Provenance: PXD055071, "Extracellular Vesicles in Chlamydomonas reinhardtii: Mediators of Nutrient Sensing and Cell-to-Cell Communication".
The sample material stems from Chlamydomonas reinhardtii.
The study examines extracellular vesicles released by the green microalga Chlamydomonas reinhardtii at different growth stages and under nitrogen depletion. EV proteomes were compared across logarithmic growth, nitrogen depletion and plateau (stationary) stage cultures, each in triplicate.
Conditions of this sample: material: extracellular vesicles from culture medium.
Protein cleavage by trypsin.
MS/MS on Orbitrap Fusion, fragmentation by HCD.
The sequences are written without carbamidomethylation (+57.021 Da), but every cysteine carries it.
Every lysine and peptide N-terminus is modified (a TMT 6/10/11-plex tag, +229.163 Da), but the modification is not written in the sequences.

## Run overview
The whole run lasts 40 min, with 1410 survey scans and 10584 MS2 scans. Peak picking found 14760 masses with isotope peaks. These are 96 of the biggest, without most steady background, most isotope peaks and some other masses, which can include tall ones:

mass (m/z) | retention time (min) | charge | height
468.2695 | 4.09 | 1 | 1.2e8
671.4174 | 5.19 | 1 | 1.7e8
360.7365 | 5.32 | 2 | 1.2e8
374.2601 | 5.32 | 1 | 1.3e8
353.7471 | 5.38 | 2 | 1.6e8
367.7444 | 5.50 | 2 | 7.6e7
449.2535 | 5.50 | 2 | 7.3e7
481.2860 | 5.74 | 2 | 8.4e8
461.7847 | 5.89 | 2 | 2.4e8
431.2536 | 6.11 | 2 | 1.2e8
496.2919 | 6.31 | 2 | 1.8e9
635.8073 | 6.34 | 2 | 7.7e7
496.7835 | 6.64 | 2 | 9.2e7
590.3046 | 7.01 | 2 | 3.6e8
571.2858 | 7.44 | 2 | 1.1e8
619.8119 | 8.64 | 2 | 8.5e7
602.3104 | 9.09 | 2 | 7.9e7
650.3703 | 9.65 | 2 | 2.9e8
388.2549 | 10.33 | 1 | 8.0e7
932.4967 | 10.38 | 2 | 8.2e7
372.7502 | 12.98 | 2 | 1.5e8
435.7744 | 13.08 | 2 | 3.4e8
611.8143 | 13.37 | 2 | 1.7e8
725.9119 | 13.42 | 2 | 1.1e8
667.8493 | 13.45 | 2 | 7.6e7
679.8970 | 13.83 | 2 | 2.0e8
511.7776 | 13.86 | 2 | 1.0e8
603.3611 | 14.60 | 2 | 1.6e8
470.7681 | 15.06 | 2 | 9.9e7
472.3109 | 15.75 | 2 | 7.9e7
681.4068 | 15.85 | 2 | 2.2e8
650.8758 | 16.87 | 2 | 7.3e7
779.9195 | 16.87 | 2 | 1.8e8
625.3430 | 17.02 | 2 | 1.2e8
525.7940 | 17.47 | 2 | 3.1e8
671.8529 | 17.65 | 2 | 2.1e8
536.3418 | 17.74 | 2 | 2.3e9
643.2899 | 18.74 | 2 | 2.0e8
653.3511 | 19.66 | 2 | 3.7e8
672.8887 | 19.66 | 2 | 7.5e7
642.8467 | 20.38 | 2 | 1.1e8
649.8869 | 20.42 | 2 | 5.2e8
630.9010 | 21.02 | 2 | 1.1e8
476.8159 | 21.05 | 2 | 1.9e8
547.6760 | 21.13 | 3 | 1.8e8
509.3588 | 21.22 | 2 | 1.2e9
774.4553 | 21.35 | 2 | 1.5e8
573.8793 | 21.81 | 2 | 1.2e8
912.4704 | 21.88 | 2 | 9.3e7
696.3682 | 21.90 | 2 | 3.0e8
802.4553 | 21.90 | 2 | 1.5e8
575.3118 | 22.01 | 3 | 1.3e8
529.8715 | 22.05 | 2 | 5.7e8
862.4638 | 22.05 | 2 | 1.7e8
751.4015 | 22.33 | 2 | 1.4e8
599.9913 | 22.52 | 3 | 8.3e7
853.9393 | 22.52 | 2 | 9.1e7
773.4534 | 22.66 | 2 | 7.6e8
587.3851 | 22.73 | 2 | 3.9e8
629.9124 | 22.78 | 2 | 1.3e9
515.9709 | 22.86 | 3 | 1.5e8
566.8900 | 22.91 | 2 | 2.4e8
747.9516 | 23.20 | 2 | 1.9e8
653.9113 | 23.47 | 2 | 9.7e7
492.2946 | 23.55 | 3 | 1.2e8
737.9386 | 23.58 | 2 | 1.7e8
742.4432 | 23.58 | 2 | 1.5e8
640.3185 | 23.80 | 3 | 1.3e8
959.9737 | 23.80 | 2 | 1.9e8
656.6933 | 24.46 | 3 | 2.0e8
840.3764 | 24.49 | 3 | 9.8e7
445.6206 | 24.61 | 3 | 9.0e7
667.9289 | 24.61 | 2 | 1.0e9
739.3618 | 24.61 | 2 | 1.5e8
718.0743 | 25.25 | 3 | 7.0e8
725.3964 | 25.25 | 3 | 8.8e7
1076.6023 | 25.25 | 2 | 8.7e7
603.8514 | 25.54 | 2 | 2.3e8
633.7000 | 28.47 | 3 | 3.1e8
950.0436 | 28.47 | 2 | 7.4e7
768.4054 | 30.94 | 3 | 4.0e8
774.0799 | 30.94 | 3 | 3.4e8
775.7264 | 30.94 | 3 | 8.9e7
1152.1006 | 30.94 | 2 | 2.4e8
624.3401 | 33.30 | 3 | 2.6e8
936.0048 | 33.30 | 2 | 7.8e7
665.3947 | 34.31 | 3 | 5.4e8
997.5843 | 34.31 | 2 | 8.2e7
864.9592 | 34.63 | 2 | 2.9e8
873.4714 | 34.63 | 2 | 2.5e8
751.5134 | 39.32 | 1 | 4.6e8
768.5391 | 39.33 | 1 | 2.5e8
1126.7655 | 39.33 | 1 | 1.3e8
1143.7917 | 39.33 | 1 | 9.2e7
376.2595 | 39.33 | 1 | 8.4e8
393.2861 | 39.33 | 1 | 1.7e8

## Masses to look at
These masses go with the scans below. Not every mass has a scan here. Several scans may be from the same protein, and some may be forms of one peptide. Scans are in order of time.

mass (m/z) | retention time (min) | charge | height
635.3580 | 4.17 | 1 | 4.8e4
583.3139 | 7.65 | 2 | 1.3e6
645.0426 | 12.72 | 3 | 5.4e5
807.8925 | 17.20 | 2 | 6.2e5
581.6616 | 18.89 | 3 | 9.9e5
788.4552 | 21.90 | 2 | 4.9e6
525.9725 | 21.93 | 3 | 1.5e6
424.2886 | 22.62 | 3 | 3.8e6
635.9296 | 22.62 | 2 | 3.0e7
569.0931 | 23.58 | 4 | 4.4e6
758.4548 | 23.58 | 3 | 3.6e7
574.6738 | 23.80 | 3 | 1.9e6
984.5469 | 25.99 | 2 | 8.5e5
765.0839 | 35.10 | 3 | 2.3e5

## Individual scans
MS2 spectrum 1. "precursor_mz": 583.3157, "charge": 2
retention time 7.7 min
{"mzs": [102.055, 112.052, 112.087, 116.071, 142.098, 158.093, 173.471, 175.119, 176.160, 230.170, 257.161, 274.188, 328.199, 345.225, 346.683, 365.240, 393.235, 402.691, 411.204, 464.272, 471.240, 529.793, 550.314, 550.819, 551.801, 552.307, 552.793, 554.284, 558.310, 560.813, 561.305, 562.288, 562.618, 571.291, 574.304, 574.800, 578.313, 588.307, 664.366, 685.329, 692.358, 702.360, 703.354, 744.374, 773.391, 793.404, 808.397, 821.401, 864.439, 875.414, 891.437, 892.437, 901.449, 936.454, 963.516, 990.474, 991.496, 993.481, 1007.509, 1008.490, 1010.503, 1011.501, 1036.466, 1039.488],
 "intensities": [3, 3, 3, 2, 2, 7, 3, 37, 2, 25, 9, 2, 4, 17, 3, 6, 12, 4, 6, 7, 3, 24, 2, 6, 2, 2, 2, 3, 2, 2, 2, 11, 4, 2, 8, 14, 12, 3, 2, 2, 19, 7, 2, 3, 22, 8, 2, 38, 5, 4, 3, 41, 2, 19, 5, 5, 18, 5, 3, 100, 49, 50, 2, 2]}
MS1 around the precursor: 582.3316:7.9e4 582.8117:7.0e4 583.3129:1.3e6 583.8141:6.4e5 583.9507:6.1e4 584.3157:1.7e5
Explained peaks:
175.119 y1 +R
274.188 y2 +V
345.225 y3 +A
588.307 y5 +NE
702.360 y6 +N
773.391 y7 +A
393.235 b1 +Y
464.272 b2 +A
578.313 b3 +N
692.358 b4 +N
821.401 b5 +E
892.437 b6 +A
991.496 b7 +V
158.093 y1-NH3
257.161 y2-NH3
328.199 y3-NH3
685.329 y6-NH3
875.414 b6-NH3
365.240 a1
550.314 a3
664.366 a4
793.404 a5
864.439 a6
963.516 a7
574.304 prec-H2O^2+
574.800 prec-NH3^2+
102.055 Imm-E
112.087 Imm-R-NH3
230.170 whole tag
Best hit: YANNEAVR - 90%
From: RNA-editing substrate-binding complex 6 protein domain-containing protein (CHLRE_09g386200v5, A0A2K3DCD9)

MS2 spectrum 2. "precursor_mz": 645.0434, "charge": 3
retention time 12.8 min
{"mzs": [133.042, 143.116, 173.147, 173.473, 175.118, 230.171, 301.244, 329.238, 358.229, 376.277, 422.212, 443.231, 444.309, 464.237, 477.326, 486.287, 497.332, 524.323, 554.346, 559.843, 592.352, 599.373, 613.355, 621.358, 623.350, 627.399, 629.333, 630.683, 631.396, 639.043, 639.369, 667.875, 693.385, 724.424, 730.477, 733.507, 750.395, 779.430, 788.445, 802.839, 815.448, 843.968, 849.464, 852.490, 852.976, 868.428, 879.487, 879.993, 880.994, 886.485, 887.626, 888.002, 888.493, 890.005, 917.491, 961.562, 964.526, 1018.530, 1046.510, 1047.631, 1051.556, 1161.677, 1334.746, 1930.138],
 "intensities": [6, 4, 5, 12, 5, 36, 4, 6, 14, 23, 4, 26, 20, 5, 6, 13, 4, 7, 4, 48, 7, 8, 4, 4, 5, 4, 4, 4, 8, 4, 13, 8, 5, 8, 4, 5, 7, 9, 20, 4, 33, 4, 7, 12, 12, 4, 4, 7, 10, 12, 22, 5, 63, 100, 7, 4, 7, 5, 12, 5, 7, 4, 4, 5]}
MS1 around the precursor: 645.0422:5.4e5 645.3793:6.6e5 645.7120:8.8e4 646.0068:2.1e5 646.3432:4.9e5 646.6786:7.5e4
Explained peaks:
376.277 y1 +K
444.309 y4^2+ +PGK
1047.631 y5 +C
524.323 y5^2+
559.843 y6^2+ +A
1334.746 y8 +TD
667.875 y8^2+
724.424 y9^2+ +I
788.445 y10^2+ +Q
358.229 b1 +Q
486.287 b2 +Q
599.373 b3 +I
815.448 b5 +TD
886.485 b6 +A
1046.510 b7 +C
779.430 b10^2+ +PGK
639.043 prec-H2O^3+
639.369 prec-NH3^3+
133.042 Imm-C(cam)
230.171 whole tag
Best hit: QQITDACPGKK - 99%
From: Asparagine synthetase [glutamine-hydrolyzing] (CHLRE_01g004300v5, A8JG07)

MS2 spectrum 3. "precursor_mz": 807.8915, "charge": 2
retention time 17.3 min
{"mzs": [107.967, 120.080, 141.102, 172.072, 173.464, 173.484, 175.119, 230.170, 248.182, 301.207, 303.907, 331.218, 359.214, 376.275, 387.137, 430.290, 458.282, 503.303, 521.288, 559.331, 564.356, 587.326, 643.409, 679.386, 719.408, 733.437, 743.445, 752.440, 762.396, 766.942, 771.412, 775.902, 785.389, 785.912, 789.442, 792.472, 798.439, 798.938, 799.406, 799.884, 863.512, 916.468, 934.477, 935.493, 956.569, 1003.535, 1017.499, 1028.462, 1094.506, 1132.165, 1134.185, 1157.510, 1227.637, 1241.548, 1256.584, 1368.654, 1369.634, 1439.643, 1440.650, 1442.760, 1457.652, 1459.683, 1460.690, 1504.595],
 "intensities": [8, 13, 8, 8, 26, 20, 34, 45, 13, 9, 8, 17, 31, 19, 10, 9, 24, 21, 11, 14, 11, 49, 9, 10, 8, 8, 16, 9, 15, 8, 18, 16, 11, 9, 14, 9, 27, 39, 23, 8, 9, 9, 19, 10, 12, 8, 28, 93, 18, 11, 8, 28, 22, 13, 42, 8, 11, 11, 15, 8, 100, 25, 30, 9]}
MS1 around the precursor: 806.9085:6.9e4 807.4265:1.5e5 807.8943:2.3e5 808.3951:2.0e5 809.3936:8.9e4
Explained peaks:
175.119 y1 +R
521.288 y4 +FQA
1028.462 y8
1157.510 y9 +E
1256.584 y10 +V
359.214 b1 +E
458.282 b2 +V
587.326 b3 +E
771.412 b5 +PS
934.477 b6 +Y
1094.506 b7 +C
1369.634 b9 +FQ
916.468 b6-H2O
331.218 a1
430.290 a2
559.331 a3
120.080 Imm-F
230.170 whole tag
Best hit: EVEPSYCFQAR - 99%
From: Uncharacterized protein (CHLRE_01g002500v5, A0A2K3E4T1)

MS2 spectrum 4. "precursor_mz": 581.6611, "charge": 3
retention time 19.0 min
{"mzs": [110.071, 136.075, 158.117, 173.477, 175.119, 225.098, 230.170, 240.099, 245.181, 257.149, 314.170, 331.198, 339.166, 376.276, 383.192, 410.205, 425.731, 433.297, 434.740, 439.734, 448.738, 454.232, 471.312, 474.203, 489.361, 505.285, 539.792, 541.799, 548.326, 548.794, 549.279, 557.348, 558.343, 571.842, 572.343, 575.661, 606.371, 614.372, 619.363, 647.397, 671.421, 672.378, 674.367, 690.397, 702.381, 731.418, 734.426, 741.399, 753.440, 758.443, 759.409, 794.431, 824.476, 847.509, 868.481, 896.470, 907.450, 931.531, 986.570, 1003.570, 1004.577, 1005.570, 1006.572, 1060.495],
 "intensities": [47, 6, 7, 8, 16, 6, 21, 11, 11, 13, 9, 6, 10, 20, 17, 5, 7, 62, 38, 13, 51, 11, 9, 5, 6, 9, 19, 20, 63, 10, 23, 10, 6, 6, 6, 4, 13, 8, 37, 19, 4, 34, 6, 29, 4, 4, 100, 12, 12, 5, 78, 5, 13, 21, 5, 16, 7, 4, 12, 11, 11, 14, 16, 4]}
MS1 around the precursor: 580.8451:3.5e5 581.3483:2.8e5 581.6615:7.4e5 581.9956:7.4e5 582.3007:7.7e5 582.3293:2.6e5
Explained peaks:
376.276 y1 +K
433.297 y2 +G
548.326 y3 +D
647.397 y4 +V
734.426 y5 +S
847.509 y6 +I
557.348 b3 +IVD
672.378 b4 +D
759.409 b5 +S
896.470 b6 +H
448.738 b6^2+
505.285 b7^2+ +I
548.794 b8^2+ +S
741.399 b5-H2O
439.734 b6-H2O^2+
539.792 b8-H2O^2+
731.418 a5
575.661 prec-H2O^3+
225.098 internal-SH
110.071 Imm-H
230.170 whole tag
Best hit: IVDDSHISVDGK - 99%
From: Glyceraldehyde-3-phosphate dehydrogenase A, chloroplastic (GAPA, P50362)

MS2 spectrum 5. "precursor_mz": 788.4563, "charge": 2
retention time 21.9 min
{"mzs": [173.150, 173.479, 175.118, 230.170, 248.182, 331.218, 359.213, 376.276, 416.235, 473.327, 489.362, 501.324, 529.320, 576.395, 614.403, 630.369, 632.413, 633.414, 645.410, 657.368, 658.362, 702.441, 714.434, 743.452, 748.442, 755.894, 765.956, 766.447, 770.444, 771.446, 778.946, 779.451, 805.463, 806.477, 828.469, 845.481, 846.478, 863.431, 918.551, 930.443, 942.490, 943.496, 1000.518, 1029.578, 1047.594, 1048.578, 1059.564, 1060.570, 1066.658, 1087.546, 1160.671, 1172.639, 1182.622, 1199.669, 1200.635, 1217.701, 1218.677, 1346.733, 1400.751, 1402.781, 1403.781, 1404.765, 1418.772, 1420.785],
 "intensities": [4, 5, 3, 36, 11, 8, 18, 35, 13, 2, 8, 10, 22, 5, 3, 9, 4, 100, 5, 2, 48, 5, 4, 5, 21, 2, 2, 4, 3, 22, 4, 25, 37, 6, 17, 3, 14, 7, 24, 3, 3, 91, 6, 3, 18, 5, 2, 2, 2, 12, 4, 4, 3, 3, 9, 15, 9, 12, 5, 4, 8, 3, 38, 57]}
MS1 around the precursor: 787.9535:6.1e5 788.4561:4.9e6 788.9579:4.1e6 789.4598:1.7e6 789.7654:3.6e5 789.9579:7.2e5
Explained peaks:
376.276 y1 +K
489.362 y2 +I
576.395 y3 +S
633.414 y4 +G
748.442 y5 +N[Deamidated]
805.463 y6 +G
918.551 y7 +L
1047.594 y8 +E
1160.671 y9 +L
1217.701 y10 +G
359.213 b1 +E
416.235 b2 +G
529.320 b3 +L
658.362 b4 +E
771.446 b5 +L
828.469 b6 +G
943.496 b7 +N[Deamidated]
1000.518 b8 +G
1087.546 b9 +S
1200.635 b10 +I
1029.578 y8-H2O
1182.622 b10-H2O
331.218 a1
501.324 a3
630.369 a4
743.452 a5
1172.639 a10
779.451 prec-H2O^2+
230.170 whole tag
Best hit: EGLELGN[Deamidated]GSIK - 99%
From: Calx-beta domain-containing protein (CHLRE_11g479600v5, A0A2K3D8M1)

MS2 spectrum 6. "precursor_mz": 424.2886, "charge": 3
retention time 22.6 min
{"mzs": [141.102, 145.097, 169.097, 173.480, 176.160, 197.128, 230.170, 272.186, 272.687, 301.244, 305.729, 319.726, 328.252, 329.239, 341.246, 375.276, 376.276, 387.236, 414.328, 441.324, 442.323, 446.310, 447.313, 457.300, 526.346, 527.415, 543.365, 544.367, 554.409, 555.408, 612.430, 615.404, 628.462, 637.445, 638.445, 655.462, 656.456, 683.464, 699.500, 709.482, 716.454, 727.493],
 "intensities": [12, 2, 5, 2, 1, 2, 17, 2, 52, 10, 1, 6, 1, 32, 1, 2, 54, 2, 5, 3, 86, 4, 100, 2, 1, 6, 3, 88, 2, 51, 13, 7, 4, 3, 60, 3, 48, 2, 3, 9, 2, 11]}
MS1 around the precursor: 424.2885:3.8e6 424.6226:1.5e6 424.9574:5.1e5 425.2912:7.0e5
Explained peaks:
376.276 y1 +K
447.313 y2 +A
544.367 y3 +P
272.687 y3^2+
615.404 y4 +A
716.454 y5 +T
329.239 b1 +V
442.323 b2 +L
555.408 b3 +I
656.456 b4 +T
727.493 b5 +A
638.445 b4-H2O
709.482 b5-H2O
301.244 a1
414.328 a2
527.415 a3
628.462 a4
699.500 a5
141.102 internal-AP-CO
169.097 internal-AP
230.170 whole tag
Best hit: VLITAPAK - 99%
From: Glyceraldehyde-3-phosphate dehydrogenase A, chloroplastic (GAPA, P50362)

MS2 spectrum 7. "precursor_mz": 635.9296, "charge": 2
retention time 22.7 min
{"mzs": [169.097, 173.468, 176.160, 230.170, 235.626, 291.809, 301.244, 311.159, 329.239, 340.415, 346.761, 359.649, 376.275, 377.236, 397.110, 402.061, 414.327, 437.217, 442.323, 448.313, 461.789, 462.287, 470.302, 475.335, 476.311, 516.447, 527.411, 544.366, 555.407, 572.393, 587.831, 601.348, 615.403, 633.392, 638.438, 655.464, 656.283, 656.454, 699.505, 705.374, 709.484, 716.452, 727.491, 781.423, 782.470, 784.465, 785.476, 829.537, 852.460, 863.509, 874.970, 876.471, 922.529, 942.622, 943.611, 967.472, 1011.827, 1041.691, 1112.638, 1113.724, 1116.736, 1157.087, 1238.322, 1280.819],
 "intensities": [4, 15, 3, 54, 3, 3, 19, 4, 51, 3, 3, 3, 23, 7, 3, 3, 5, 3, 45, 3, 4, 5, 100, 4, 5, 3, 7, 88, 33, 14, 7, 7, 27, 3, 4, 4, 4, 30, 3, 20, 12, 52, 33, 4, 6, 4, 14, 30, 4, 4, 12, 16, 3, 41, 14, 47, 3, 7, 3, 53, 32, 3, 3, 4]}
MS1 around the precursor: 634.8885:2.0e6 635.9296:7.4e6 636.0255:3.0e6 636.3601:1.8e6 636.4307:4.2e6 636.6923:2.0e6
Same neutral mass as scan 6, at another charge and at about the same time. The peaks in common include scan 6's b2, b3, b4, b5, y1, y3, y4 and y5.
Explained peaks:
376.275 y1 +K
544.366 y3 +PA
615.403 y4 +A
716.452 y5 +T
829.537 y6 +I
942.622 y7 +L
329.239 b1 +V
442.323 b2 +L
555.407 b3 +I
656.454 b4 +T
727.491 b5 +A
709.484 b5-H2O
301.244 a1
414.327 a2
527.411 a3
169.097 internal-AP
230.170 whole tag
Best hit: VLITAPAK - 99%
From: Glyceraldehyde-3-phosphate dehydrogenase A, chloroplastic (GAPA, P50362)

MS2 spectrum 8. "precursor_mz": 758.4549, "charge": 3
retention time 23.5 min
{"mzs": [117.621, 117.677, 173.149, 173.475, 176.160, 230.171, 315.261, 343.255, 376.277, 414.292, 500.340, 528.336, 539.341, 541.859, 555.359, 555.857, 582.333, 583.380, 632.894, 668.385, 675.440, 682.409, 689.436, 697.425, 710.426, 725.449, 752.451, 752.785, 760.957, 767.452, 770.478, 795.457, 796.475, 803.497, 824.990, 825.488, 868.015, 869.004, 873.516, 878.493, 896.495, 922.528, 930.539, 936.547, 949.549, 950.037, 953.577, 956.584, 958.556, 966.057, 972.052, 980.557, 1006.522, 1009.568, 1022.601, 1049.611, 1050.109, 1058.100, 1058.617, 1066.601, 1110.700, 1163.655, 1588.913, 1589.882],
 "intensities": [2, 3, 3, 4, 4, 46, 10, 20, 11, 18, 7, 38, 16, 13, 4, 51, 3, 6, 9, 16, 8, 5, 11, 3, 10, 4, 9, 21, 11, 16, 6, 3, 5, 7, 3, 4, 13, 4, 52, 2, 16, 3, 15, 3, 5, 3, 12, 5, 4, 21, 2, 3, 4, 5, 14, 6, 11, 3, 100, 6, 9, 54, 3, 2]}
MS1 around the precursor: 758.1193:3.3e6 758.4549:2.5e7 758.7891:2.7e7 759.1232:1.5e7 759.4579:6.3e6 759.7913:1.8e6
Explained peaks:
376.277 y1 +K
539.341 y2 +Y
668.385 y3 +E
767.452 y4 +V
896.495 y5 +E
1066.601 y7 +GI
1163.655 y8 +P
582.333 y8^2+
760.957 y9^2+ +K
796.475 y10^2+ +A
824.990 y11^2+ +G
873.516 y12^2+ +P
930.539 y13^2+ +N
966.057 y14^2+ +A
343.255 b1 +L
414.292 b2 +A
528.336 b3 +N
682.409 b5 +PG
1110.700 b7 +AK
555.857 b7^2+
632.894 b9^2+ +PG
689.436 b10^2+ +I
803.497 b12^2+ +EV
868.015 b13^2+ +E
949.549 b14^2+ +Y
878.493 y5-H2O
315.261 a1
500.340 a3
752.451 prec-H2O^3+
752.785 prec-NH3^3+
583.380 internal-PGAK
230.171 whole tag
825.488 y11^2+ 13C
Best hit: LANPGAKPGIEVEYK - 99%
From: Uncharacterized protein (CHLRE_01g002500v5, A0A2K3E4T1)

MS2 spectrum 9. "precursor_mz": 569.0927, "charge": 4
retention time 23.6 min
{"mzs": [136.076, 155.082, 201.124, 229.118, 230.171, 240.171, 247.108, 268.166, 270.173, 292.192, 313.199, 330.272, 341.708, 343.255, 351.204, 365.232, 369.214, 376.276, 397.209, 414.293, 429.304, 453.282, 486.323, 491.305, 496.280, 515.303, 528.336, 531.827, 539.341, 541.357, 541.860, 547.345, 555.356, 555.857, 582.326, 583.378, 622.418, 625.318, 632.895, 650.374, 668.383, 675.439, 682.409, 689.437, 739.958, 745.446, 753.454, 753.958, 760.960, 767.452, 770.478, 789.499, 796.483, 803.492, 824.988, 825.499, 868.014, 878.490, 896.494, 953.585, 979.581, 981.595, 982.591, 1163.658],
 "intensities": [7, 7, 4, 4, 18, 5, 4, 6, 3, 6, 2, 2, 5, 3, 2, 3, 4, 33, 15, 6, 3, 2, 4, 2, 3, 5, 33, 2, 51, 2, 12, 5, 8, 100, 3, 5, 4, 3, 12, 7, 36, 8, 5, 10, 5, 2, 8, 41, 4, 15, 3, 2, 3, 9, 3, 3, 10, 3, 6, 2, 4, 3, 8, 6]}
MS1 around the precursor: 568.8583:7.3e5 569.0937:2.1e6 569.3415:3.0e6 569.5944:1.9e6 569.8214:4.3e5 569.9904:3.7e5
The same neutral mass as scan 8, in a different charge state and at about the same time. The peaks in common include scan 8's y3, y4, y5, y8, y8^2+, y9^2+, y10^2+ and y11^2+.
Explained peaks:
376.276 y1 +K
539.341 y2 +Y
270.173 y2^2+
668.383 y3 +E
767.452 y4 +V
896.494 y5 +E
1163.658 y8 +PGI
582.326 y8^2+
760.960 y9^2+ +K
796.483 y10^2+ +A
824.988 y11^2+ +G
343.255 b1 +L
414.293 b2 +A
528.336 b3 +N
682.409 b5 +PG
753.454 b6 +A
555.857 b7^2+ +K
632.895 b9^2+ +PG
689.437 b10^2+ +I
753.958 b11^2+ +E
803.492 b12^2+ +V
868.014 b13^2+ +E
650.374 y3-H2O
878.490 y5-H2O
547.345 b7-NH3^2+
745.446 b11-NH3^2+
155.082 internal-PG
201.124 internal-EV-CO
229.118 internal-EV
268.166 internal-PGI
397.209 internal-PGIE
429.304 internal-AK
486.323 internal-GAK
496.280 internal-PGIEV
583.378 internal-PGAK
625.318 internal-PGIEVE
136.076 Imm-Y
230.171 whole tag
Best hit: LANPGAKPGIEVEYK - 99%
From: Uncharacterized protein (CHLRE_01g002500v5, A0A2K3E4T1)

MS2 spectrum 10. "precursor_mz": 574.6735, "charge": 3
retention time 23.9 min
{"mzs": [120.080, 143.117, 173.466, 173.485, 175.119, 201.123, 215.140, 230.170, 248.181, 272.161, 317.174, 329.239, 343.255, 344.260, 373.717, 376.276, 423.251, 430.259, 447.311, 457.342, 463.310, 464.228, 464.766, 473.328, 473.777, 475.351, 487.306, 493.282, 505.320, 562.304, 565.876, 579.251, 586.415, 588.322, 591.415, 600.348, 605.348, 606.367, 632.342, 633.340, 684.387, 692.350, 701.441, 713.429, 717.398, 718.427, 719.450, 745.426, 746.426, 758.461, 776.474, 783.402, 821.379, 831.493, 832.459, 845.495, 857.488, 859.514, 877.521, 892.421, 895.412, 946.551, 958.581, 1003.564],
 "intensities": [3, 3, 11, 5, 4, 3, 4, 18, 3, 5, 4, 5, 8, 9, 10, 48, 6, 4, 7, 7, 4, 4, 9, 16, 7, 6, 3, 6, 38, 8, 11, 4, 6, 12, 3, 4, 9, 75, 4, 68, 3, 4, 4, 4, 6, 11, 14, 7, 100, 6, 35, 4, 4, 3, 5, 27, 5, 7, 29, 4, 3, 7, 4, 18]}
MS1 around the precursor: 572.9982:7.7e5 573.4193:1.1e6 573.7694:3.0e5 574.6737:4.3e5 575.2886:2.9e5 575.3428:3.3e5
Explained peaks:
376.276 y1 +K
505.320 y2 +E
606.367 y3 +T
719.450 y4 +L
776.474 y5 +G
877.521 y6 +T
562.304 b4
633.340 b5 +A
746.426 b6 +L
845.495 b7 +V
946.551 b8 +T
1003.564 b9 +G
487.306 y2-H2O
701.441 y4-H2O
758.461 y5-H2O
859.514 y6-H2O
430.259 y6-H2O^2+
958.581 y7-H2O
605.348 a5
718.427 a6
201.123 internal-VT
215.140 internal-LT
272.161 internal-TGL
230.170 whole tag
Best hit: SSTGALVTGLTEK - 99%
From: Protein kinase domain-containing protein (CHLRE_06g310100v5, A0A2K3DRM4)

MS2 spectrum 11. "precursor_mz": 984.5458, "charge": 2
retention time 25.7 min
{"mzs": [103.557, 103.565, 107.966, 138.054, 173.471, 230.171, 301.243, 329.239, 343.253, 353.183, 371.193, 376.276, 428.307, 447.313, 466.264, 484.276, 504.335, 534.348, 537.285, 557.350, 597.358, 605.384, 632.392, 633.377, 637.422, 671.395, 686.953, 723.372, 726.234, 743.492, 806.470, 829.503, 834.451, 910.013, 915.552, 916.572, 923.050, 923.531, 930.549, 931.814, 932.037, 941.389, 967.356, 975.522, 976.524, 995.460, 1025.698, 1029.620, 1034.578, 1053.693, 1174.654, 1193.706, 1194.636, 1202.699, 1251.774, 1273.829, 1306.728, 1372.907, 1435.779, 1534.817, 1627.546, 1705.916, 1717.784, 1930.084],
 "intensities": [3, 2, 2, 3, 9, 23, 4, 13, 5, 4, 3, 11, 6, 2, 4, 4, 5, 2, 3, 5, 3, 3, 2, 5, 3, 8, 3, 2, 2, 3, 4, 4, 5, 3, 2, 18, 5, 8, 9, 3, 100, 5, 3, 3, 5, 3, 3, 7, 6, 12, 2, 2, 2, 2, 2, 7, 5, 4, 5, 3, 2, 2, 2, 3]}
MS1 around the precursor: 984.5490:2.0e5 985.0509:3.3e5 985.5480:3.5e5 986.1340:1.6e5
Explained peaks: nothing assigned
Best hit: none found

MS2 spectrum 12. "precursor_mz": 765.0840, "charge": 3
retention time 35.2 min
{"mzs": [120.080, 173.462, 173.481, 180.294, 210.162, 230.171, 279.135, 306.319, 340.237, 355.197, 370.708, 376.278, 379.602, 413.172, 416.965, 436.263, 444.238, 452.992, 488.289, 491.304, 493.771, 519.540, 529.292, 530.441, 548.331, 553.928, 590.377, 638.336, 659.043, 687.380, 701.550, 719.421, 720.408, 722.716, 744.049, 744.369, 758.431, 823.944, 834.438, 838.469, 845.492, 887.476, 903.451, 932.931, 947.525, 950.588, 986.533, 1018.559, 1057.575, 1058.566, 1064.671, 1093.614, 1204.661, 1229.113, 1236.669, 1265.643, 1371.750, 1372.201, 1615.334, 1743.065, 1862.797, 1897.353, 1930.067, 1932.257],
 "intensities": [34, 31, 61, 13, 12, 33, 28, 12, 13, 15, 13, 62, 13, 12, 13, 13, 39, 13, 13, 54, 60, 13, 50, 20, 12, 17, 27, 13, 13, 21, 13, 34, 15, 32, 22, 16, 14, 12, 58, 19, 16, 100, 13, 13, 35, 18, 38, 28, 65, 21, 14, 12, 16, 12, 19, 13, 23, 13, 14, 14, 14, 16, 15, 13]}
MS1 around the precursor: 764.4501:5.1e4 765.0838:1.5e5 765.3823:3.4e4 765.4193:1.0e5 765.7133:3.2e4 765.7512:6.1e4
Explained peaks:
376.278 y1 +K
491.304 y2 +D
590.377 y3 +V
719.421 y4 +E
834.438 y5 +D
947.525 y6 +I
1018.559 y7 +A
1236.669 y9 +FA
687.380 b4
758.431 b5 +A
887.476 b6 +E
986.533 b7 +V
1057.575 b8 +A
1204.661 b9 +F
120.080 Imm-F
230.171 whole tag
Best hit: ELNTAEVAFAAIDEVDK - 99%
From: Intraflagellar transport protein 80 (CHLRE_03g204150v5, A5Z0S9)

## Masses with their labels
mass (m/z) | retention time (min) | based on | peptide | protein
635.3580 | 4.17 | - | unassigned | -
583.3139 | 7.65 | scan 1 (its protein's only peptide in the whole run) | YANNEAVR | RNA-editing substrate-binding complex 6 protein domain-containing protein (A0A2K3DCD9) (rests on one peptide)
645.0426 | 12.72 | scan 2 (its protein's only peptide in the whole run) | QQITDACPGKK | Asparagine synthetase [glutamine-hydrolyzing] (A8JG07) (rests on one peptide)
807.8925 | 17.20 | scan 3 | EVEPSYCFQAR | Uncharacterized protein (A0A2K3E4T1)
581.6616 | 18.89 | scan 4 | IVDDSHISVDGK | GAPA
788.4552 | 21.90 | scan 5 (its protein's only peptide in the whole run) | EGLELGN[Deamidated]GSIK | Calx-beta domain-containing protein (A0A2K3D8M1) (rests on one peptide)
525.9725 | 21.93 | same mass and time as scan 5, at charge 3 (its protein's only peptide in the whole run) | EGLELGN[Deamidated]GSIK | Calx-beta domain-containing protein (A0A2K3D8M1) (rests on one peptide)
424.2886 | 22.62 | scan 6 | VLITAPAK | GAPA
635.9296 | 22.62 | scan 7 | VLITAPAK | GAPA
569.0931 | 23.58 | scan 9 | LANPGAKPGIEVEYK | Uncharacterized protein (A0A2K3E4T1)
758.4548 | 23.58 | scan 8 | LANPGAKPGIEVEYK | Uncharacterized protein (A0A2K3E4T1)
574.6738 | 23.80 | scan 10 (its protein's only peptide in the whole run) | SSTGALVTGLTEK | Protein kinase domain-containing protein (A0A2K3DRM4) (rests on one peptide)
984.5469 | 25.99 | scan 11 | unassigned | -
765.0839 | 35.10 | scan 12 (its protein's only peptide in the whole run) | ELNTAEVAFAAIDEVDK | Intraflagellar transport protein 80 (A5Z0S9) (rests on one peptide)

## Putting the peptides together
- Scans 3, 8 and 9: 2 peptides of Uncharacterized protein (CHLRE_01g002500v5, A0A2K3E4T1). These scans cover residues 35-49 and 109-119 of its 243 residues.
- Scans 4, 6 and 7: 2 peptides of Glyceraldehyde-3-phosphate dehydrogenase A, chloroplastic (GAPA, P50362). These scans cover residues 97-108 and 155-162 of its 374 residues.